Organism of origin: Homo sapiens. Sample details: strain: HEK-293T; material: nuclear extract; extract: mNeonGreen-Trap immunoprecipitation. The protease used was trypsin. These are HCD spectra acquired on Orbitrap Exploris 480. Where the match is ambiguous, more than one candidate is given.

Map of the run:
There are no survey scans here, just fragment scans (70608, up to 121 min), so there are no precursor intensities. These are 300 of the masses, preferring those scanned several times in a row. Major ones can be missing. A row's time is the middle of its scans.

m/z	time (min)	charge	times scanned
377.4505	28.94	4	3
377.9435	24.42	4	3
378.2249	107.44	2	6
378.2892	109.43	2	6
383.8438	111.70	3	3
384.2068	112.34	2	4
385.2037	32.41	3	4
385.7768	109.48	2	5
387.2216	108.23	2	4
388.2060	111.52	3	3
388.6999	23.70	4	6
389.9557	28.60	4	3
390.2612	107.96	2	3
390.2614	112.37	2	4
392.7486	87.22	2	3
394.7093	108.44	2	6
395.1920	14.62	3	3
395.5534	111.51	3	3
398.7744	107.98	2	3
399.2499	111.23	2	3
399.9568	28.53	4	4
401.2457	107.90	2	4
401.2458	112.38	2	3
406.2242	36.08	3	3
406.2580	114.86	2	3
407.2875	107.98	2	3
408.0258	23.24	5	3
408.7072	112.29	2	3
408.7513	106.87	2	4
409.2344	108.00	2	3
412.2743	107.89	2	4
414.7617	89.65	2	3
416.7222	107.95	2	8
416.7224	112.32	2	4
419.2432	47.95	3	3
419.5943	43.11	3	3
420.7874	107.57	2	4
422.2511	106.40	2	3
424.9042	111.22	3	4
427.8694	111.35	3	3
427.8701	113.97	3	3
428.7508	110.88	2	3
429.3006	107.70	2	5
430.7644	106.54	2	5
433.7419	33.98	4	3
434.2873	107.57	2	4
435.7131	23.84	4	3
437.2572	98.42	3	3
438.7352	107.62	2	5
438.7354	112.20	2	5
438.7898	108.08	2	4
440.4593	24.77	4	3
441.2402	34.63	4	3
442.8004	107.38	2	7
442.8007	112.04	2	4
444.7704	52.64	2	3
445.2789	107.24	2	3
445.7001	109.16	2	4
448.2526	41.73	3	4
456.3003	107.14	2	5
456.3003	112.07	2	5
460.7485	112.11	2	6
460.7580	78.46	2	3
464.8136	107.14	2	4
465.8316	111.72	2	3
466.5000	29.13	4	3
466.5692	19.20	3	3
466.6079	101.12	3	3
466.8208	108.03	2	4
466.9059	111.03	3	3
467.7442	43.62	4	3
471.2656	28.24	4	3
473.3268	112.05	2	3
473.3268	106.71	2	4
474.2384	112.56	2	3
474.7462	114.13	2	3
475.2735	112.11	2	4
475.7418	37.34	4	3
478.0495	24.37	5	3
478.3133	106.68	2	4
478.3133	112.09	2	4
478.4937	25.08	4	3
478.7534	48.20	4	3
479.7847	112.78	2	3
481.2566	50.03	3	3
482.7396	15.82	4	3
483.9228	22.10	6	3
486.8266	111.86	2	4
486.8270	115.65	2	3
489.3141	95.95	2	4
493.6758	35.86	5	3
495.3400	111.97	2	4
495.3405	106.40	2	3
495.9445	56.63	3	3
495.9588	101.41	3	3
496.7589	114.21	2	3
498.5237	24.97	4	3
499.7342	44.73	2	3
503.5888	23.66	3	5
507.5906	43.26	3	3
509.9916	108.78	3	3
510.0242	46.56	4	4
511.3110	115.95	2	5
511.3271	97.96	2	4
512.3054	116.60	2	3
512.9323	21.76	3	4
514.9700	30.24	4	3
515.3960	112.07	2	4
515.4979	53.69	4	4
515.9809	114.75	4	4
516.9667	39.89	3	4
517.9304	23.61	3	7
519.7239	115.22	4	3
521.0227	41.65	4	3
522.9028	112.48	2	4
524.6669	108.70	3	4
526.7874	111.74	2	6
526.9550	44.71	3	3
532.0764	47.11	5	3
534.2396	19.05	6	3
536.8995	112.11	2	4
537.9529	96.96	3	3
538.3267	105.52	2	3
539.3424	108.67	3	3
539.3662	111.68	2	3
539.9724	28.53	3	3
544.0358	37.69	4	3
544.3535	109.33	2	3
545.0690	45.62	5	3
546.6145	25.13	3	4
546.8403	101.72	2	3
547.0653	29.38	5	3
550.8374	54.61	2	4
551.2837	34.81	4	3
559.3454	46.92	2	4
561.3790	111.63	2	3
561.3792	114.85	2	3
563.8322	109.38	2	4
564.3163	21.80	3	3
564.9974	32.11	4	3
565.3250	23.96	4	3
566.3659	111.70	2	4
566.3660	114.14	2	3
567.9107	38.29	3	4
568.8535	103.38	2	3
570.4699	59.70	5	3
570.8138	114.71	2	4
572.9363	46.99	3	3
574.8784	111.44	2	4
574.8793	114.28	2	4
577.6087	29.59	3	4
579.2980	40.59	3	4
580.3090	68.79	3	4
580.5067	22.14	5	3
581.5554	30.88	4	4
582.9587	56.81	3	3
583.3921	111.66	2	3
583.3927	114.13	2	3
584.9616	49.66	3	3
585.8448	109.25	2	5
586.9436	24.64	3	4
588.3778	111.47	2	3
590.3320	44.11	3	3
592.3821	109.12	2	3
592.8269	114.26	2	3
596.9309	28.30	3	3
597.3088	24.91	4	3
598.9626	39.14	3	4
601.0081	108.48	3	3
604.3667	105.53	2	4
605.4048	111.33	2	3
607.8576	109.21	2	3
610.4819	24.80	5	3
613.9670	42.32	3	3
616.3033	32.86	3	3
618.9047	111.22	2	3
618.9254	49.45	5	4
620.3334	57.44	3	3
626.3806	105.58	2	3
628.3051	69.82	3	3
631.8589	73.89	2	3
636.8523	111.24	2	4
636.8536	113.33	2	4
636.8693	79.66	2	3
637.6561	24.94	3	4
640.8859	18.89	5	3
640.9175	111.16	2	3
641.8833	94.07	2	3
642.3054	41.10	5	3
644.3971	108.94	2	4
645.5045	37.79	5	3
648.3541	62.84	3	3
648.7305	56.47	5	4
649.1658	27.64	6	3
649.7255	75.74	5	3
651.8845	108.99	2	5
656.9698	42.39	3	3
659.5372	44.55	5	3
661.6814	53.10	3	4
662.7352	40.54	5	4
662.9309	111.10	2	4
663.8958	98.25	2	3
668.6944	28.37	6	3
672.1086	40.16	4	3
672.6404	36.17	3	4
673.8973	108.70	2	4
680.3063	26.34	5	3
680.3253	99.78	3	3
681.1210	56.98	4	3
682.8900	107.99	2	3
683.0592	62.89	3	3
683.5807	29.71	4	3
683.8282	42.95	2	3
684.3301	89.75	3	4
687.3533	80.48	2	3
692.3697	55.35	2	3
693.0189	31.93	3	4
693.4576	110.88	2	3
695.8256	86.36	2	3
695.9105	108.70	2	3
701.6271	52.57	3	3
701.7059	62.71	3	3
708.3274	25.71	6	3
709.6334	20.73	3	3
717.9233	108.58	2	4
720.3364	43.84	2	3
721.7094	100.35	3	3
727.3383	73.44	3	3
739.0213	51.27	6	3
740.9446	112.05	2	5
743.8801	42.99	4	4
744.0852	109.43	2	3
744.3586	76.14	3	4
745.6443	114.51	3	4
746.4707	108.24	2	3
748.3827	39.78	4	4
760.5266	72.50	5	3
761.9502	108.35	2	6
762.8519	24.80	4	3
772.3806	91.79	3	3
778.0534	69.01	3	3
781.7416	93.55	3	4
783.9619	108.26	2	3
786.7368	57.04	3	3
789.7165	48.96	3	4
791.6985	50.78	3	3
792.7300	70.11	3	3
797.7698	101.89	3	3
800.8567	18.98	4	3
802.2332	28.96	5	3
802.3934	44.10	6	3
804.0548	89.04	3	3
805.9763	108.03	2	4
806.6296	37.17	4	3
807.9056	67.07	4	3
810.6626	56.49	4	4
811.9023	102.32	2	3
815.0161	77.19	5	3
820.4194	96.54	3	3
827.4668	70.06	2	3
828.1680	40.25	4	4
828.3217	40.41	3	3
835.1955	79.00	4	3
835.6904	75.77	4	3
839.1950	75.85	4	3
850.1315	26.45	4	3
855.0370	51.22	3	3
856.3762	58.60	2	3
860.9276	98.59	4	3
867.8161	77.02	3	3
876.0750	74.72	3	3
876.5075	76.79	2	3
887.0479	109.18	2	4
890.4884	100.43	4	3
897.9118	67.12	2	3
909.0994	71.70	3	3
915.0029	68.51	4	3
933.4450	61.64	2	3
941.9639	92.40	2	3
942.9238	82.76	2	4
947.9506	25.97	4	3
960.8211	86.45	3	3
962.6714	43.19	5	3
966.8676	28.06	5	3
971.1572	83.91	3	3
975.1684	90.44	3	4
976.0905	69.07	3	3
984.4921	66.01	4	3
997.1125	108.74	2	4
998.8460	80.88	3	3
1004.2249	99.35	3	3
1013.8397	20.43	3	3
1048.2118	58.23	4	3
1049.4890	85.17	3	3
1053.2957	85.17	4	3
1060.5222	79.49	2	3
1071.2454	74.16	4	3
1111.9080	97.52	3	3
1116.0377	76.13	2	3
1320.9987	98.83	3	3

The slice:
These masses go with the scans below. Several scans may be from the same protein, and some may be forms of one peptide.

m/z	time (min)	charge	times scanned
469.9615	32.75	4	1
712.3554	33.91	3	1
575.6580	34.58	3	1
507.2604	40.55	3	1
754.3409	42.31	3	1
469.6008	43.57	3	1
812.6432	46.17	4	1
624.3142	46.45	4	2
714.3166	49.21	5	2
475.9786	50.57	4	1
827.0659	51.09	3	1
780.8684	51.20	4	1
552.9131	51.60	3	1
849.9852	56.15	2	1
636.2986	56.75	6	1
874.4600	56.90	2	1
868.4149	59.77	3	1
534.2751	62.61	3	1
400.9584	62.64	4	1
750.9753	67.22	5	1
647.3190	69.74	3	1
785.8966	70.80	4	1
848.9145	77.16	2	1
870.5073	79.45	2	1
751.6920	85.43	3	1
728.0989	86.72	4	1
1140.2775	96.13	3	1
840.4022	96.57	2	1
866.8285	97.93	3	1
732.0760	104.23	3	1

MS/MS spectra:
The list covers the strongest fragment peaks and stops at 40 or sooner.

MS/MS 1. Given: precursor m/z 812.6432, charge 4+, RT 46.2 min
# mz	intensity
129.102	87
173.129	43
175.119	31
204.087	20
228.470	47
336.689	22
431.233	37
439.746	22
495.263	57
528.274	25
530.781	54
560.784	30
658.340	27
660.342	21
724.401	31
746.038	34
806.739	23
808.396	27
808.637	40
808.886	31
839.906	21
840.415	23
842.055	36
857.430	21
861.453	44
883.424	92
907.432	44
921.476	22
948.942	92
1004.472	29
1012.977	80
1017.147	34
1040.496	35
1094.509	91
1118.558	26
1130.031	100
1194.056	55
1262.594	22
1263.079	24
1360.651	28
Rank 1: KAEAQPVHQAYQMSSFEQPFRAPYHGSR - 90%
Source protein: Zinc finger protein 148 (ZNF148, Q9UQR1)
Interpreted peaks:
175.12 → y1
431.23 → b8²⁺
495.26 → b9²⁺
528.27 → b5
530.78 → b10²⁺
658.34 → y11²⁺
724.40 → b7
808.40 → parent-NH3⁴⁺
839.91 → y14²⁺
840.42 → y14²⁺ M+1
842.06 → y21³⁺
861.45 → b8
883.42 → y15²⁺
907.43 → y23³⁺
948.94 → y16²⁺
1004.47 → y17-NH3²⁺
1012.98 → y17²⁺
1040.50 → y27³⁺
1094.51 → y18²⁺
1130.03 → y19²⁺
1194.06 → y20²⁺
1262.59 → y21²⁺
1360.65 → y23²⁺

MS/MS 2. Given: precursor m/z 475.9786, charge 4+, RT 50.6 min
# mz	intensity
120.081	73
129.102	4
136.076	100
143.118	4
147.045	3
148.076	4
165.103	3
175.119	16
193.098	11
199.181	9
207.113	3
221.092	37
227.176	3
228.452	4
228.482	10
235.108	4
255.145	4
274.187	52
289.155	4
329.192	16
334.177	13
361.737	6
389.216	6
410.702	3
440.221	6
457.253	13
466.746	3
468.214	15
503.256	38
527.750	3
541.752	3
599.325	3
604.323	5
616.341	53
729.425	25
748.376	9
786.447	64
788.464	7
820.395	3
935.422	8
Rank 1: RKGTDDFDFAGSFQGPR - 99%
Source protein: CCAAT/enhancer-binding protein zeta (CEBPZ, Q03701)
Interpreted peaks:
120.08 → F immonium
165.10 → y3²⁺
175.12 → y1
255.15 → y2-NH3
329.19 → y3
410.70 → b7²⁺
440.22 → y4-NH3
457.25 → y4
468.21 → b8²⁺
541.75 → b9²⁺
604.32 → y5
748.38 → y7
820.40 → b7
935.42 → b8

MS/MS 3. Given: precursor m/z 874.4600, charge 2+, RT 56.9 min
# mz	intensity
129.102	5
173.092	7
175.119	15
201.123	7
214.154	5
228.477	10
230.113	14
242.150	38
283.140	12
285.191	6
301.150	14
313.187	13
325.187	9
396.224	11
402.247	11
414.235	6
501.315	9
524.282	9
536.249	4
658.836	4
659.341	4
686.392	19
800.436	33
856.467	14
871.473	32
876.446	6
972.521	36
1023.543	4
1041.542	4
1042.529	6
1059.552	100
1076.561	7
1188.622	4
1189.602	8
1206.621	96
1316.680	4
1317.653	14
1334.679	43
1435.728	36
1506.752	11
Rank 1: AGIATQFSTANGQVNLR - 99%
Source protein: Zinc finger protein 148 (ZNF148, Q9UQR1)
Interpreted peaks:
173.09 → internal AT
175.12 → y1
214.15 → a3
230.11 → internal TQ
242.15 → b3
283.14 → internal ATQ-H2O
285.19 → a4
301.15 → internal ATQ
313.19 → b4
396.22 → b5-H2O
402.25 → y3
414.24 → b5
501.32 → y4
524.28 → b6-H2O
658.84 → y12-H2O²⁺
659.34 → y12-H2O²⁺ M+1
686.39 → y6
800.44 → y7
871.47 → y8
972.52 → y9
1041.54 → y10-H2O
1042.53 → y10-NH3
1059.55 → y10
1189.60 → y11-NH3
1206.62 → y11
1316.68 → y12-H2O
1317.65 → y12-NH3
1334.68 → y12
1435.73 → y13
1506.75 → y14

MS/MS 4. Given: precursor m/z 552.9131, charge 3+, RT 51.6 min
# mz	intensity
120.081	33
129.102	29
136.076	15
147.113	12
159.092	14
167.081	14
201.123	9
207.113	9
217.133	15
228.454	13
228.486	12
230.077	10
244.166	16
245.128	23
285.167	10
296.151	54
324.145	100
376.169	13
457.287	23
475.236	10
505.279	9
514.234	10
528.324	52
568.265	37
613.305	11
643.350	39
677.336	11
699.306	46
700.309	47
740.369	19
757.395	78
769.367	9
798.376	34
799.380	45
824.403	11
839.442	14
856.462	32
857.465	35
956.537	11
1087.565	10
Rank 1: EMQDLSEFCSDKPK - 90%
Source protein: PAT complex subunit CCDC47 (CCDC47, Q96A33)
Interpreted peaks:
120.08 → F immonium
129.10 → y1-H2O
147.11 → y1
244.17 → y2
568.27 → y10-H2O²⁺
677.34 → y6
824.40 → y7
Probably co-isolated: HWPFMVVNDAGRPK/3 at m/z 551.95, with b2 324.15, y4 457.29, y5 528.32, y6 643.35, b5 699.31, y7 757.40, b6 798.38, y8 856.46

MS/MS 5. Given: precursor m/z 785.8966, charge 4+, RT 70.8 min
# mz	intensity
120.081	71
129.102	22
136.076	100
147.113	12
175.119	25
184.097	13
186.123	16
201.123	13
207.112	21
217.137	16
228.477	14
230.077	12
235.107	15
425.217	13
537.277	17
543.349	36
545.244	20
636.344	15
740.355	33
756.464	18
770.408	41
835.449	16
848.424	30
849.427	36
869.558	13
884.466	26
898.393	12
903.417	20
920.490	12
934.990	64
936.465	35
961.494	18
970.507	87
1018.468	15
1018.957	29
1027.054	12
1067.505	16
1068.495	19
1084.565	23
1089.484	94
Rank 1: NDEEQMETHERLPQGLQYALNVPISVK with an M+2 precursor - 85%
Source protein: Zinc finger protein 148 (ZNF148, Q9UQR1)
Interpreted peaks:
129.10 → y1-H2O
136.08 → Y immonium
147.11 → y1
230.08 → b2
543.35 → y5
756.46 → y7
869.56 → y8
884.47 → y23³⁺
970.51 → y25³⁺
1018.47 → b17²⁺

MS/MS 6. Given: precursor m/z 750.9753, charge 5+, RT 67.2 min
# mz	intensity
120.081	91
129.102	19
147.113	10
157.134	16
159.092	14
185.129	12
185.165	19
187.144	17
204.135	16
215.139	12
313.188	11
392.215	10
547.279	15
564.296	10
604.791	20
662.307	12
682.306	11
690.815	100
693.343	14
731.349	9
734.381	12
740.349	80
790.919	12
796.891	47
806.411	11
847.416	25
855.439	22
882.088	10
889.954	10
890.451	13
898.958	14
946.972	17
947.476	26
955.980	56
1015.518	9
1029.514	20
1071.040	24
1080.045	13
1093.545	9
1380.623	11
Rank 1: LAQAWFNTHRELLESNFTLVGDDGTNKEATSTGK - 99%
Source protein: PAT complex subunit CCDC47 (CCDC47, Q96A33)
Interpreted peaks:
120.08 → F immonium
129.10 → y1-H2O
147.11 → y1
157.13 → a2
159.09 → W immonium
185.13 → b2
187.14 → internal TL-CO
204.14 → y2
215.14 → internal TL
313.19 → b3
392.22 → y4
547.28 → y11²⁺
564.30 → y6
604.79 → y12²⁺
662.31 → y13²⁺
682.31 → y14-NH3²⁺
690.82 → y14²⁺
693.34 → y7
731.35 → y15-H2O²⁺
734.38 → b12²⁺
740.35 → y15²⁺
790.92 → b13²⁺
796.89 → y16²⁺
847.42 → y17²⁺
855.44 → b14²⁺
889.95 → b15-H2O²⁺
890.45 → b15-NH3²⁺
898.96 → b15²⁺
946.97 → b16-H2O²⁺
947.48 → b16-H2O²⁺ M+1
955.98 → b16²⁺
1029.51 → b17²⁺
1071.04 → b18-H2O²⁺
1080.05 → b18²⁺
1093.55 → y11
1380.62 → y14

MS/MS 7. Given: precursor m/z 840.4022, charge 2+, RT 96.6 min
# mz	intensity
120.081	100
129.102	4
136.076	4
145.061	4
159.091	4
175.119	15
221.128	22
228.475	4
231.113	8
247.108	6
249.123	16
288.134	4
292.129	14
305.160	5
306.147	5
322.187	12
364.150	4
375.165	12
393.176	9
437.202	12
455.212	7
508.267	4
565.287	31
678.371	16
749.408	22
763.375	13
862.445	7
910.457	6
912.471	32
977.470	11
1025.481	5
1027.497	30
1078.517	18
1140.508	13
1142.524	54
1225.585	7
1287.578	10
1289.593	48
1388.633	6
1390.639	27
Rank 1: [Gln->pyro-Glu]-QEITFTDVSEQLMR - 90%
Source protein: Zinc finger protein 148 (ZNF148, Q9UQR1)
Interpreted peaks:
120.08 → F immonium
175.12 → y1
364.15 → internal FTD
437.20 → b4-H2O
455.21 → b4
763.38 → y6
862.45 → y7
977.47 → y8
1078.52 → y9
1225.59 → y10

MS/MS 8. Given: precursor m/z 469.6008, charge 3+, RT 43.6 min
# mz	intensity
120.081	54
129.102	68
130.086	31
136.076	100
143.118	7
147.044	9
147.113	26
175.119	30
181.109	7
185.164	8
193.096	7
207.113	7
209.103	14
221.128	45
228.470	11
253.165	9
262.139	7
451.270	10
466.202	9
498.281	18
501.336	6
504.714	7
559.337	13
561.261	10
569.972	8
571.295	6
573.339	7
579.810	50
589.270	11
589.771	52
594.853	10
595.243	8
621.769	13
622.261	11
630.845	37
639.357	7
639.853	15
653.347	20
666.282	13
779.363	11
Rank 1: LRIFSQRPFDK - 90%
Source protein: CCAAT/enhancer-binding protein zeta (CEBPZ, Q03701)
Interpreted peaks:
120.08 → F immonium
129.10 → y1-H2O
130.09 → y1-NH3
147.11 → y1
253.17 → b2-NH3
262.14 → y2
451.27 → b7²⁺
630.85 → b10²⁺

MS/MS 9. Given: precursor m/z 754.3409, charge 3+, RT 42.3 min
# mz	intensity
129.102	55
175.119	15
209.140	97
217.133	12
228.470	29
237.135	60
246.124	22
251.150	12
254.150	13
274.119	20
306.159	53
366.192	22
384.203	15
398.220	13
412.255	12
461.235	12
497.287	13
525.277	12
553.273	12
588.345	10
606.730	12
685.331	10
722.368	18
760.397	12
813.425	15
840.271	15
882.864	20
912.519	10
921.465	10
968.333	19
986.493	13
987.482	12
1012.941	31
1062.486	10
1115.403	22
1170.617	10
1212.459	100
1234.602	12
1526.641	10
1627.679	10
Rank 1: HVFIHTGEKPFQCSQCD[Dehydrated]M[Oxidation]R - 50%; alternatively HVFIHTGEKPFQCS[Dehydrated]QCDM[Oxidation]R - 35%
The fragments leave the site open.
Source protein: Zinc finger protein 148 (ZNF148, Q9UQR1)
Interpreted peaks for the leading candidate:
175.12 → y1
209.14 → a2
237.14 → b2
251.15 → internal IH
366.19 → b3-H2O
384.20 → b3
398.22 → internal FIH
461.24 → b8²⁺
497.29 → b4
525.28 → b9²⁺
606.73 → y10²⁺
840.27 → y7
882.86 → y15²⁺
921.47 → b8
968.33 → y8
1012.94 → y17²⁺
1062.49 → y18²⁺
1115.40 → y9
1212.46 → y10
1526.64 → y13
1627.68 → y14

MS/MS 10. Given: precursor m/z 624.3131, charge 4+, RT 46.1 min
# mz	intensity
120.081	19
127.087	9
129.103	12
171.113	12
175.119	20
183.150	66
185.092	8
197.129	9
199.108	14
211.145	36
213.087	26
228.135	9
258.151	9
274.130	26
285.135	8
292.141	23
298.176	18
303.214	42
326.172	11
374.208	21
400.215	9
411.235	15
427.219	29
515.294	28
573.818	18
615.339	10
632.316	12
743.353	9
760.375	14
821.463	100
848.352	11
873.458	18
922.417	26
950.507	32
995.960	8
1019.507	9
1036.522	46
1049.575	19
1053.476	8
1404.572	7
Rank 1: GGLLTSEEDSGFSTSPKDNSLPKK - 60%
Source protein: Zinc finger protein 148 (ZNF148, Q9UQR1), if the peptide is right
Interpreted peaks:
120.08 → F immonium
129.10 → y1-H2O
228.14 → b3
1053.48 → b21-NH3²⁺

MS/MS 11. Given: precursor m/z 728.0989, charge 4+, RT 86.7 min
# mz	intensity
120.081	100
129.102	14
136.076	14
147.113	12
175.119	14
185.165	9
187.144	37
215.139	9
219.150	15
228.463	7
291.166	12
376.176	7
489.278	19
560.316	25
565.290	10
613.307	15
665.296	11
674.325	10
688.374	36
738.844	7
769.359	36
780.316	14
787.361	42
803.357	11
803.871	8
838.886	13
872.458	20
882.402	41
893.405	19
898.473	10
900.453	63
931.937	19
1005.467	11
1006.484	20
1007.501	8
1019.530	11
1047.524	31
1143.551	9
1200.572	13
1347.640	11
Rank 1: RNLNDSSLFVSAEEFGHLLDENMGSK - 99%
Source protein: CCAAT/enhancer-binding protein zeta (CEBPZ, Q03701)
Interpreted peaks:
120.08 → F immonium
129.10 → y1-H2O
147.11 → y1
291.17 → y3
565.29 → b10-NH3²⁺
613.31 → b5
665.30 → y6
674.33 → y12²⁺
738.84 → y13²⁺
769.36 → b7-H2O
780.32 → y7
803.36 → y14²⁺
838.89 → y15²⁺
872.46 → a8
882.40 → y16²⁺
893.41 → y8
900.45 → b8
931.94 → y17²⁺
1005.47 → y18²⁺
1006.48 → y9
1019.53 → a9
1047.52 → b9
1143.55 → y10
1200.57 → y11
1347.64 → y12

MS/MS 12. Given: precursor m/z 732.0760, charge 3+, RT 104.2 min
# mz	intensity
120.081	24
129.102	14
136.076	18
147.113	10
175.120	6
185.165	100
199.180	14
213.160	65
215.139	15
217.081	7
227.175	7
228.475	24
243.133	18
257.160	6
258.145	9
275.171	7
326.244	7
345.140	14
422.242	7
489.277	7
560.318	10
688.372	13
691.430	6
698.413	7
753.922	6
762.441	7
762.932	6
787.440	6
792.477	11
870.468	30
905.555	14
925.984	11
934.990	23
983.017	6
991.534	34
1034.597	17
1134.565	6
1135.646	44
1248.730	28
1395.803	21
Rank 1: VLLESEQFLTELTRLFQK - 99%
Source protein: Signal recognition particle 14 kDa protein (SRP14, P37108)
Interpreted peaks:
120.08 → F immonium
129.10 → y1-H2O
147.11 → y1
185.17 → a2
199.18 → internal LL-CO
213.16 → b2
215.14 → internal LT
217.08 → internal ES
227.18 → internal LL
243.13 → internal LE
257.16 → y2-H2O
258.15 → y2-NH3
275.17 → y2
326.24 → b3
345.14 → internal SEQ
422.24 → y3
691.43 → y5
698.41 → y11²⁺
753.92 → y12-NH3²⁺
762.44 → y12²⁺
792.48 → y6
870.47 → y14²⁺
905.56 → y7
925.98 → y15-H2O²⁺
934.99 → y15²⁺
983.02 → y16-NH3²⁺
991.53 → y16²⁺
1034.60 → y8
1135.65 → y9
1248.73 → y10
1395.80 → y11

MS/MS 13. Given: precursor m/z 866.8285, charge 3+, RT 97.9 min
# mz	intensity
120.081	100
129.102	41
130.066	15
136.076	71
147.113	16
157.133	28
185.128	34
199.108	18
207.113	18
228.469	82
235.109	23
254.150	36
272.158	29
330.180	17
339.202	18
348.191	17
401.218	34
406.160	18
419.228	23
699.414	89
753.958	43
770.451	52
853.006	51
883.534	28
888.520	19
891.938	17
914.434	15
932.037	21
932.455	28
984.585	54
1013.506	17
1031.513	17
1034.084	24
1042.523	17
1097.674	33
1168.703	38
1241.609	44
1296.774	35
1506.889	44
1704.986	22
Rank 1: ALSFLGFSAPTPIQALTLAPAIRDK - 99%
Source protein: ATP-dependent RNA helicase DDX24 (DDX24, Q9GZR7)
Interpreted peaks:
120.08 → F immonium
129.10 → y1-H2O
147.11 → y1
157.13 → a2
185.13 → b2
199.11 → internal PT
207.11 → internal SF-CO
235.11 → internal SF
254.15 → b3-H2O
272.16 → b3
330.18 → internal LSF-H2O
339.20 → internal PIQ
348.19 → internal LSF
401.22 → b4-H2O
419.23 → b4
699.41 → y6
753.96 → y14²⁺
770.45 → y7
853.01 → y16²⁺
883.53 → y8
888.52 → y17²⁺
932.04 → y18²⁺
984.59 → y9
1034.08 → y20²⁺
1097.67 → y10
1168.70 → y11
1296.77 → y12
1506.89 → y14
1704.99 → y16

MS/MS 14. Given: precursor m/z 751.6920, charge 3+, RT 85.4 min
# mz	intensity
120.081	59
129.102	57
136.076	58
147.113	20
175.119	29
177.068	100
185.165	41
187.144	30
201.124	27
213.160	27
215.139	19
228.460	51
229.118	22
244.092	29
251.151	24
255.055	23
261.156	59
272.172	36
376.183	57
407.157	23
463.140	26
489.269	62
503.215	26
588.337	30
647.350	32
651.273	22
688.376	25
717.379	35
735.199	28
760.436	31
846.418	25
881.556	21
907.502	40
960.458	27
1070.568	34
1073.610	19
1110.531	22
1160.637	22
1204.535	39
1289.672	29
Rank 1: QDYLMLATLDENEEVIDGGK - 99%
Source protein: CCAAT/enhancer-binding protein zeta (CEBPZ, Q03701)
Interpreted peaks:
129.10 → y1-H2O
136.08 → Y immonium
147.11 → y1
244.09 → b2
261.16 → y3
376.18 → y4
407.16 → b3
489.27 → y5
503.22 → b4-NH3
588.34 → y6
717.38 → y7
846.42 → y8
960.46 → y9
1204.54 → y11

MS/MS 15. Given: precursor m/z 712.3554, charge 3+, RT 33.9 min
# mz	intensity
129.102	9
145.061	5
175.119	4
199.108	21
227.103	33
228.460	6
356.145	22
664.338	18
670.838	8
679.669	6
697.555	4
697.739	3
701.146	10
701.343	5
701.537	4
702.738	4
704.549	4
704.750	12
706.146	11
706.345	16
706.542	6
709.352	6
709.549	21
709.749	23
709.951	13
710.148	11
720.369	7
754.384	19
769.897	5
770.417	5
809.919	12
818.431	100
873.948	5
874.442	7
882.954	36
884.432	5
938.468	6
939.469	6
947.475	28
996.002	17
Rank 1: not identified

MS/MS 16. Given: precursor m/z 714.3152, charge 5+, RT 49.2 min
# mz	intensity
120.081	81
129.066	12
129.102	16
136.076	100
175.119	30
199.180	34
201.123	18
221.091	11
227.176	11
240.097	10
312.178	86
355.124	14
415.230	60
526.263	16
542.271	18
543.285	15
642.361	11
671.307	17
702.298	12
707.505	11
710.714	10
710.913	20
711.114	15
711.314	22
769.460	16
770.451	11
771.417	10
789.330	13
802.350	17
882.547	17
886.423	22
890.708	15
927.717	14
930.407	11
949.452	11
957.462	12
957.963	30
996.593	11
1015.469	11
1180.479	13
Rank 1: QQDMISHDELMVHEETVKNDEEQMETHER - 60%
Source protein: Zinc finger protein 148 (ZNF148, Q9UQR1), if the peptide is right
Interpreted peaks:
175.12 → y1
240.10 → b2-NH3
355.12 → b3-NH3
542.27 → y4
671.31 → y5
710.71 → parent-H2O⁵⁺
710.91 → parent-NH3⁵⁺
711.11 → parent-NH3⁵⁺ M+1
711.31 → parent-NH3⁵⁺ M+2
802.35 → y6
930.41 → y7
1180.48 → b10-NH3
Probably co-isolated: LLGTREVLNEEDEVQPNGK/3 at m/z 714.04, with b2 227.18, y4 415.23, y5 543.29, b7 769.46, y8 886.42, y9 1015.47

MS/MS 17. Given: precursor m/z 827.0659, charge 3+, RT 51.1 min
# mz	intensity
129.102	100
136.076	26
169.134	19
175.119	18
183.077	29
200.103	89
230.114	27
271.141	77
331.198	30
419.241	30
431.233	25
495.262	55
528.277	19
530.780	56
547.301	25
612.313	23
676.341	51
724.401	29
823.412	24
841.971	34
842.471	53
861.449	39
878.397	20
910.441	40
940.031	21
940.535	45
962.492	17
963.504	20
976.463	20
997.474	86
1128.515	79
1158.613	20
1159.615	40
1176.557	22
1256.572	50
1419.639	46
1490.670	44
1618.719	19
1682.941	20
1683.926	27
Compared with scan 1, this peptide measures about 768.37 Da lighter. Recurring here: scan 1's b5, b7, b8, b8²⁺, b9²⁺, b10²⁺ and y1. Moved by the same mass, divided by the ion's charge: that scan's y21²⁺ to 878.40 (y14²⁺ here), y23²⁺ to 976.46 (y16²⁺ here).
Rank 1: KAEAQPVHQAYQMSSFEQPFR - 99%
Source protein: Zinc finger protein 148 (ZNF148, Q9UQR1)
Interpreted peaks:
136.08 → Y immonium
175.12 → y1
419.24 → y3
431.23 → b8²⁺
495.26 → b9²⁺
528.28 → b5
530.78 → b10²⁺
547.30 → y4
612.31 → b11²⁺
676.34 → y5
724.40 → b7
823.41 → y6
861.45 → b8
878.40 → y14²⁺
910.44 → y7
976.46 → y16²⁺
997.47 → y8
1128.52 → y9
1256.57 → y10
1419.64 → y11
1490.67 → y12
1618.72 → y13
Probably co-isolated: AQAVTQPVPLANKPVPAQSTFPSK/3 at m/z 826.12, with b2 200.10, b3 271.14, y3 331.20, y9 962.49, y11 1158.61

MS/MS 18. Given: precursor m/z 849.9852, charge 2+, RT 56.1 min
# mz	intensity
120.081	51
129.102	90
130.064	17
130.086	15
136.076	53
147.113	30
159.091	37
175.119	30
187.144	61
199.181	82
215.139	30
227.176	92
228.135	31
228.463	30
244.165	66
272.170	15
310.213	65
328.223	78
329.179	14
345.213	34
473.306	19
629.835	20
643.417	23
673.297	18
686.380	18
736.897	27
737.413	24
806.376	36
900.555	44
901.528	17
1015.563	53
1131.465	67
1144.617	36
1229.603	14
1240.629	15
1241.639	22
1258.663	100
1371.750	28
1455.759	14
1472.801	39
Rank 1: ILTINEDGSLGLKTPK - 99%
Source protein: Zinc finger protein 148 (ZNF148, Q9UQR1)
Interpreted peaks:
129.10 → y1-H2O
130.09 → y1-NH3
147.11 → y1
187.14 → internal LT-CO
199.18 → a2
215.14 → internal LT
227.18 → b2
228.14 → internal IN
244.17 → y2
310.21 → b3-H2O
328.22 → b3
329.18 → internal TIN
345.21 → y3
473.31 → y4
629.84 → y12²⁺
643.42 → y6
686.38 → y13²⁺
736.90 → y14²⁺
900.56 → y9
1015.56 → y10
1144.62 → y11
1241.64 → y12-NH3
1258.66 → y12
1371.75 → y13
1455.76 → y14-NH3
1472.80 → y14

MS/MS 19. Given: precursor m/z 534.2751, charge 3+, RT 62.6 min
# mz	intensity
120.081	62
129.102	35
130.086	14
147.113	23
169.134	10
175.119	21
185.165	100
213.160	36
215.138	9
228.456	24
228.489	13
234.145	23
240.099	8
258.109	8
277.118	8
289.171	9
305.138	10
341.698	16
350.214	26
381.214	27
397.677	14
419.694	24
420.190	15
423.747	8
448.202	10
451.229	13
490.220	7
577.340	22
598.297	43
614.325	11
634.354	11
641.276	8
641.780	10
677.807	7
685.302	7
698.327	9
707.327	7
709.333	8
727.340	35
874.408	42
Rank 1: KDKQNIFEFFER - 99%
Source protein: CCAAT/enhancer-binding protein zeta (CEBPZ, Q03701)
Interpreted peaks:
120.08 → F immonium
175.12 → y1
451.23 → y3
598.30 → y4
614.33 → b5
709.33 → y5-H2O
727.34 → y5
874.41 → y6

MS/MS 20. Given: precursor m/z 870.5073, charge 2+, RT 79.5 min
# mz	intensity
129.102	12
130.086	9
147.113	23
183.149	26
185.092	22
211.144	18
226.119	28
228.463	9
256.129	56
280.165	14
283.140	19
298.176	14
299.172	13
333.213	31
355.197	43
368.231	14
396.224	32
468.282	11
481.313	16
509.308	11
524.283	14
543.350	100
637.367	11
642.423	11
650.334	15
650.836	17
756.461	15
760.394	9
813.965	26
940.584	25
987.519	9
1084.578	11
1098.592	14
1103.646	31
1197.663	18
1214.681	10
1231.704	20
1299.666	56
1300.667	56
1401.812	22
Rank 1: LPQGLQYALNVPISVK - 99%
Source protein: Zinc finger protein 148 (ZNF148, Q9UQR1)
Interpreted peaks:
129.10 → y1-H2O
130.09 → y1-NH3
147.11 → y1
183.15 → a2
211.14 → b2
226.12 → internal PQ
280.17 → internal PIS-H2O
283.14 → internal PQG
298.18 → internal PIS
299.17 → internal QGL
333.21 → y3
368.23 → a4
396.22 → b4
481.31 → a5
509.31 → b5
524.28 → internal PQGLQ
543.35 → y5
637.37 → b6
642.42 → y6
756.46 → y7
813.97 → y15²⁺
940.58 → y9
1098.59 → b10
1103.65 → y10
1197.66 → b11
1214.68 → y11-NH3
1231.70 → y11
1401.81 → y13

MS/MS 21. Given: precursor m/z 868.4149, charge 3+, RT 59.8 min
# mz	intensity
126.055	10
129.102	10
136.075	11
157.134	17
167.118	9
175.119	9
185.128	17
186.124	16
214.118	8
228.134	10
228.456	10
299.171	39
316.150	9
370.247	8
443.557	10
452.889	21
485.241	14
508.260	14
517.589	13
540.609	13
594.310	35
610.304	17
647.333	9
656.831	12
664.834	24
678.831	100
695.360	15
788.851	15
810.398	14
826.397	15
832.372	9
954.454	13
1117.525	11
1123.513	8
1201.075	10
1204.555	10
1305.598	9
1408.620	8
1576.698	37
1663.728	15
Rank 1: ALNVTVDVQSPACTSYQMTPQGHR - 99%
Source protein: Inner centromere protein (INCENP, Q9NQS7)
Interpreted peaks:
136.08 → Y immonium
157.13 → a2
167.12 → b2-H2O
175.12 → y1
185.13 → b2
186.12 → internal NV-CO
214.12 → internal NV
228.13 → internal LN
299.17 → b3
316.15 → internal TVD
594.31 → y5
695.36 → y6
788.85 → y14²⁺
826.40 → y7
832.37 → y15²⁺
954.45 → y8
1117.53 → y9
1204.56 → y10
1305.60 → y11
1408.62 → y12
1576.70 → y14
1663.73 → y15

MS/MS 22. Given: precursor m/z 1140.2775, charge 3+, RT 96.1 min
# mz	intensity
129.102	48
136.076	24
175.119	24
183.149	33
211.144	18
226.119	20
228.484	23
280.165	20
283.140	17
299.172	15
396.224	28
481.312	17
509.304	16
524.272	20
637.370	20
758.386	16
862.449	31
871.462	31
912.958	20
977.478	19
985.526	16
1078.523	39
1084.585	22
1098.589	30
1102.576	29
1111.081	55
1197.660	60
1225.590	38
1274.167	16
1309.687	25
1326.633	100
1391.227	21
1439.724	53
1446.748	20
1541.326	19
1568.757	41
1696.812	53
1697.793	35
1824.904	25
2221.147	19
Rank 1: LPQGLQYALNVPISVKQEITFTDVSEQLMR with an M+1 precursor - 99%
Source protein: Zinc finger protein 148 (ZNF148, Q9UQR1)
Interpreted peaks:
136.08 → Y immonium
175.12 → y1
183.15 → a2
211.14 → b2
226.12 → internal PQ
283.14 → internal PQG
299.17 → internal QGL
396.22 → b4
481.31 → a5
509.30 → b5
637.37 → b6
862.45 → y7
871.46 → b8
912.96 → y15²⁺
977.48 → y8
1078.52 → y9
1098.59 → b10
1102.58 → y19-NH3²⁺
1111.08 → y19²⁺
1197.66 → b11
1225.59 → y10
1274.17 → y22²⁺
1309.69 → y23²⁺
1326.63 → y11
1391.23 → y24²⁺
1439.72 → y12
1446.75 → y25-NH3²⁺
1568.76 → y13
1696.81 → y14
1824.90 → y15
2221.15 → y19

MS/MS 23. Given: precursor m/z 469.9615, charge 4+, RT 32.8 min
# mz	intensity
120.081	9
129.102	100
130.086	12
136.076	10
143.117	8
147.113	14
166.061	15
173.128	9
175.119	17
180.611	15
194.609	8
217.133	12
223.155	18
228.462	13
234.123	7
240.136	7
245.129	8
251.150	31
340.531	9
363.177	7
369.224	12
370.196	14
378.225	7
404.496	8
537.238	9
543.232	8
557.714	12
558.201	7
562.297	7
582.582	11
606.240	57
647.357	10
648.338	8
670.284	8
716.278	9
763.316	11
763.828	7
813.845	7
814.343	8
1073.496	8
Rank 1: IHTGEKPFRCD[Dehydrated]ECGM[Oxidation]R - 25%; alternatively IHTGEKPFRCDE[Dehydrated]CGM[Oxidation]R - 15%
The fragments leave the site open.
Source protein: Zinc finger protein 148 (ZNF148, Q9UQR1), if the peptide is right
Interpreted peaks for the leading candidate:
120.08 → F immonium
175.12 → y1
223.16 → a2
251.15 → b2
404.50 → y10³⁺
557.71 → y9²⁺
606.24 → y10²⁺
648.34 → b6-H2O
670.28 → y11²⁺
763.32 → y13²⁺
813.85 → y14²⁺
814.34 → y14²⁺ M+1

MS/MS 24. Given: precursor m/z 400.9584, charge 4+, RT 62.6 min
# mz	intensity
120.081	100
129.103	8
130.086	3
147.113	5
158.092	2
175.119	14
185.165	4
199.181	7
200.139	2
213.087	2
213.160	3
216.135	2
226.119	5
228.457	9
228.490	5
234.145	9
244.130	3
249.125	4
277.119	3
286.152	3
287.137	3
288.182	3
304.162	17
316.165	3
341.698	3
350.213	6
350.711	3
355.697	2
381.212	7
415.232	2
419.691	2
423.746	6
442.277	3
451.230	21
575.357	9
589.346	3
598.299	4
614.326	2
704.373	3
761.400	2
Same neutral mass as scan 19, at another charge and at about the same time. The peaks in common include scan 19's b5, y1, y3 and y4.
Rank 1: KDKQNIFEFFER - 99%
Source protein: CCAAT/enhancer-binding protein zeta (CEBPZ, Q03701)
Interpreted peaks:
120.08 → F immonium
158.09 → y1-NH3
175.12 → y1
216.14 → a2
226.12 → y3²⁺
244.13 → b2
249.13 → internal FE-CO
277.12 → internal FE
286.15 → y2-H2O
287.14 → y2-NH3
304.16 → y2
355.70 → b6-NH3²⁺
451.23 → y3
598.30 → y4
614.33 → b5

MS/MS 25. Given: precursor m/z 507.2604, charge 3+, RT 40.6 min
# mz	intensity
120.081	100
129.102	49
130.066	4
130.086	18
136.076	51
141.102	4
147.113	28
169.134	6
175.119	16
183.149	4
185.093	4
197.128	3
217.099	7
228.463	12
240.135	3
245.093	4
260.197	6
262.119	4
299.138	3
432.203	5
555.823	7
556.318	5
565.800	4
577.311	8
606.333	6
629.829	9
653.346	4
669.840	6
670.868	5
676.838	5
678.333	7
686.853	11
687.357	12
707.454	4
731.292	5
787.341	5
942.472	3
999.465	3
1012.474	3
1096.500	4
Rank 1: FNQNRPWSETIK - 99%
Source protein: Mediator of RNA polymerase II transcription subunit 1 (MED1, Q15648)
Interpreted peaks:
120.08 → F immonium
129.10 → y1-H2O
130.09 → y1-NH3
147.11 → y1
245.09 → b2-NH3
260.20 → y2
262.12 → b2
565.80 → y9²⁺
629.83 → y10²⁺
678.33 → b11-H2O²⁺
686.85 → y11²⁺
687.36 → y11²⁺ M+1
1012.47 → b8-H2O

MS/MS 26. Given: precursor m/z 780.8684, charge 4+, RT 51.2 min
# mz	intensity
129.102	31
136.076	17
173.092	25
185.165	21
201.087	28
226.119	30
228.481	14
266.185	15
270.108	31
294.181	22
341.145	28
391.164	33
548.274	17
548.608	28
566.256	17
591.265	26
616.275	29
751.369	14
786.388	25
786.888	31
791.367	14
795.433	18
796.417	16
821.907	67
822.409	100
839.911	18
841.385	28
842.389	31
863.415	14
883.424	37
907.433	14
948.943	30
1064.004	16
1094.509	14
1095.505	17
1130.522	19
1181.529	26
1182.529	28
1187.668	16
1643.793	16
Rank 1: AEAQPVHQAYQMSSFEQPFRAPYHGSR with an M+1 precursor - 85%
Source protein: Zinc finger protein 148 (ZNF148, Q9UQR1)
Interpreted peaks:
136.08 → Y immonium
173.09 → a2
201.09 → b2
548.27 → b10²⁺
839.91 → y14²⁺
883.42 → y15²⁺
907.43 → y23³⁺
948.94 → y16²⁺
1094.51 → y18²⁺

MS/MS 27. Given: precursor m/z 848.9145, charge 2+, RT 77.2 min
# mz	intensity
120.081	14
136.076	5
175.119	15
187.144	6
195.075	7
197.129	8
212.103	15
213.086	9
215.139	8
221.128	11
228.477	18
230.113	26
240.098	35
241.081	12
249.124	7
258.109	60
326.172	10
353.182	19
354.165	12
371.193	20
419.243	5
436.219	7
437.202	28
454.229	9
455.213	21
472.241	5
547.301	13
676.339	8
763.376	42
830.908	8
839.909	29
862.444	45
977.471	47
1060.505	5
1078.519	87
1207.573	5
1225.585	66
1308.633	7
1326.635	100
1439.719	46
Relative to scan 7, this peptide measures about 17.02 Da heavier. The peaks in common include that scan's y1, y6, y7, y8, y9 and y10. Shifted by that mass: scan 7's b4 to 472.24.
Rank 1: QEITFTDVSEQLMR - 99%
Source protein: Zinc finger protein 148 (ZNF148, Q9UQR1)
Interpreted peaks:
120.08 → F immonium
175.12 → y1
187.14 → internal IT-CO
197.13 → internal IT-H2O
215.14 → internal IT
221.13 → internal TF-CO
230.11 → a2
240.10 → b2-H2O
241.08 → b2-NH3
249.12 → internal TF
258.11 → b2
353.18 → b3-H2O
354.17 → b3-NH3
371.19 → b3
419.24 → y3
454.23 → b4-H2O
455.21 → b4-NH3
472.24 → b4
547.30 → y4
676.34 → y5
763.38 → y6
839.91 → parent-H2O²⁺
862.44 → y7
977.47 → y8
1060.51 → y9-H2O
1078.52 → y9
1207.57 → y10-H2O
1225.59 → y10
1308.63 → y11-H2O
1326.64 → y11
1439.72 → y12

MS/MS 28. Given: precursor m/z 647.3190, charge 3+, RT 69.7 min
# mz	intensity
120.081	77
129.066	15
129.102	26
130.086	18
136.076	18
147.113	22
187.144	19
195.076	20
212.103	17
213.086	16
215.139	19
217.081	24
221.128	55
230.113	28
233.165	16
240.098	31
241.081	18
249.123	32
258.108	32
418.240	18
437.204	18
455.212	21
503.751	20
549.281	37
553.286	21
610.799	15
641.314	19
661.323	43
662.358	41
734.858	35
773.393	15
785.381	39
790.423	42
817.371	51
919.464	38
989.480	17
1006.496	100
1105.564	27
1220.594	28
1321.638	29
Compared with scan 27, the neutral mass is about 243.12 Da heavier. Recurring here: scan 27's b2. Moved by the same mass: that scan's y1 to 418.24 (y3 here), y3 to 662.36 (y5 here), y4 to 790.42 (y6 here), y5 to 919.46 (y7 here), y6 to 1006.50 (y8 here).
Rank 1: QEITFTDVSEQLMRDK - 99%
Source protein: Zinc finger protein 148 (ZNF148, Q9UQR1)
Interpreted peaks:
120.08 → F immonium
129.10 → y1-H2O
130.09 → y1-NH3
147.11 → y1
187.14 → internal IT-CO
215.14 → internal IT
217.08 → internal TD
221.13 → internal TF-CO
230.11 → a2
240.10 → b2-H2O
241.08 → b2-NH3
249.12 → internal TF
258.11 → b2
418.24 → y3
455.21 → b4-NH3
503.75 → y8²⁺
549.28 → y4
553.29 → y9²⁺
610.80 → y10²⁺
641.31 → parent-H2O³⁺
661.32 → y11²⁺
662.36 → y5
734.86 → y12²⁺
773.39 → y6-NH3
785.38 → y13²⁺
790.42 → y6
817.37 → b7-H2O
919.46 → y7
1006.50 → y8
1105.56 → y9
1220.59 → y10
1321.64 → y11

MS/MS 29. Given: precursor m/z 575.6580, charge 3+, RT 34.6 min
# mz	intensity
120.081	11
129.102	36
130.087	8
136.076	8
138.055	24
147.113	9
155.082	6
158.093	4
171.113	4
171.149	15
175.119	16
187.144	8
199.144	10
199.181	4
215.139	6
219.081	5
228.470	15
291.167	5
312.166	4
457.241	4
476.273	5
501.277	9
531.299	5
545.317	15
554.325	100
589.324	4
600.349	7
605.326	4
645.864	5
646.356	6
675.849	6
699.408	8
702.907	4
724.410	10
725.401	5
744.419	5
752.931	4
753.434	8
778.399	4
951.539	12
Rank 1: M[Oxidation]LNRRPEIVVATPGR - 90%
Source protein: ATP-dependent RNA helicase DDX24 (DDX24, Q9GZR7)
Interpreted peaks:
158.09 → y1-NH3
175.12 → y1
312.17 → y3-NH3
457.24 → b7²⁺
501.28 → y5
554.33 → parent-CH4SO³⁺
600.35 → y6
699.41 → y7
724.41 → y13-NH3²⁺

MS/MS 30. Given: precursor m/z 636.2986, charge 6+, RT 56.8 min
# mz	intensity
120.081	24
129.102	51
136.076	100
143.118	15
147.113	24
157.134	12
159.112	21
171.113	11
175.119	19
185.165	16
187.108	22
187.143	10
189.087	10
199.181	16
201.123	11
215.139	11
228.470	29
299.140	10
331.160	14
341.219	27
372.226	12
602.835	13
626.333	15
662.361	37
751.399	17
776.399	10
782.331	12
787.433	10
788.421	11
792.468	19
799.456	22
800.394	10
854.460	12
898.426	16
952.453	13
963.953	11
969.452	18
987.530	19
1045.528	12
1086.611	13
Rank 1: VKDEYM[Oxidation]VAEYAVEMPHSSVGGSHLEDASGEIHPPK with an M+1 precursor - 50%
Source protein: Zinc finger protein 148 (ZNF148, Q9UQR1), if the peptide is right
Interpreted peaks:
129.10 → y1-H2O
136.08 → Y immonium
147.11 → y1
171.11 → y3²⁺
331.16 → internal SSVG
341.22 → y3
782.33 → b6
952.45 → b8

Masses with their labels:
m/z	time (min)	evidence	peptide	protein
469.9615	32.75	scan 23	IHTGEKPFRCD[Dehydrated]ECGM[Oxidation]R (only a guess)	ZNF148, if the peptide is right
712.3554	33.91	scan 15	not assigned	-
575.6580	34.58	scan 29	M[Oxidation]LNRRPEIVVATPGR	DDX24
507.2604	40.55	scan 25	FNQNRPWSETIK	MED1
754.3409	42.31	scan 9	HVFIHTGEKPFQCSQCD[Dehydrated]M[Oxidation]R (site uncertain)	ZNF148
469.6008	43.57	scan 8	LRIFSQRPFDK	CEBPZ
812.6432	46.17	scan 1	KAEAQPVHQAYQMSSFEQPFRAPYHGSR	ZNF148
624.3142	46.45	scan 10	GGLLTSEEDSGFSTSPKDNSLPKK (uncertain)	ZNF148, if the peptide is right
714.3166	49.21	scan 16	QQDMISHDELMVHEETVKNDEEQMETHER (uncertain)	ZNF148, if the peptide is right
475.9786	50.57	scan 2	RKGTDDFDFAGSFQGPR	CEBPZ
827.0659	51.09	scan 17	KAEAQPVHQAYQMSSFEQPFR	ZNF148
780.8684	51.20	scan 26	AEAQPVHQAYQMSSFEQPFRAPYHGSR with an M+1 precursor	ZNF148
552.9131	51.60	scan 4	EMQDLSEFCSDKPK	CCDC47
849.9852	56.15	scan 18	ILTINEDGSLGLKTPK	ZNF148
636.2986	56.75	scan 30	VKDEYM[Oxidation]VAEYAVEMPHSSVGGSHLEDASGEIHPPK with an M+1 precursor (only a guess)	ZNF148, if the peptide is right
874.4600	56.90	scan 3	AGIATQFSTANGQVNLR	ZNF148
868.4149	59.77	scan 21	ALNVTVDVQSPACTSYQMTPQGHR	INCENP
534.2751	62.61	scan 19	KDKQNIFEFFER	CEBPZ
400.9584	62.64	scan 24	KDKQNIFEFFER	CEBPZ
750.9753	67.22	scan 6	LAQAWFNTHRELLESNFTLVGDDGTNKEATSTGK	CCDC47
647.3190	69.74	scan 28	QEITFTDVSEQLMRDK	ZNF148
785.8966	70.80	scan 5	NDEEQMETHERLPQGLQYALNVPISVK with an M+2 precursor	ZNF148
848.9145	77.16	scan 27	QEITFTDVSEQLMR	ZNF148
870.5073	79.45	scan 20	LPQGLQYALNVPISVK	ZNF148
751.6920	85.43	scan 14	QDYLMLATLDENEEVIDGGK	CEBPZ
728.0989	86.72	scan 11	RNLNDSSLFVSAEEFGHLLDENMGSK	CEBPZ
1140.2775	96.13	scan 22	LPQGLQYALNVPISVKQEITFTDVSEQLMR with an M+1 precursor	ZNF148
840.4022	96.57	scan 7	[Gln->pyro-Glu]-QEITFTDVSEQLMR	ZNF148
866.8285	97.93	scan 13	ALSFLGFSAPTPIQALTLAPAIRDK	DDX24
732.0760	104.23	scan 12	VLLESEQFLTELTRLFQK	SRP14

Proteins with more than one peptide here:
- Scans 1, 3, 5, 7, 9, 17, 18, 20, 22, 26, 27 and 28: 11 peptides of Zinc finger protein 148 (ZNF148, Q9UQR1). These scans cover residues 89-131, 154-169, 189-207 and 714-758 of its 794 residues. Scans 10, 16, 23 and 30 may belong here too.
- Scans 2, 8, 11, 14, 19 and 24: 5 peptides of CCAAT/enhancer-binding protein zeta (CEBPZ, Q03701). These scans cover residues 53-72, 161-172, 304-314, 948-964 and 968-993 of its 1054 residues.
- Scans 4 and 6: 2 peptides of PAT complex subunit CCDC47 (CCDC47, Q96A33). These scans cover residues 163-196 and 275-288 of its 483 residues.
- Scans 13 and 29: 2 peptides of ATP-dependent RNA helicase DDX24 (DDX24, Q9GZR7). These scans cover residues 206-230 and 433-447 of its 859 residues.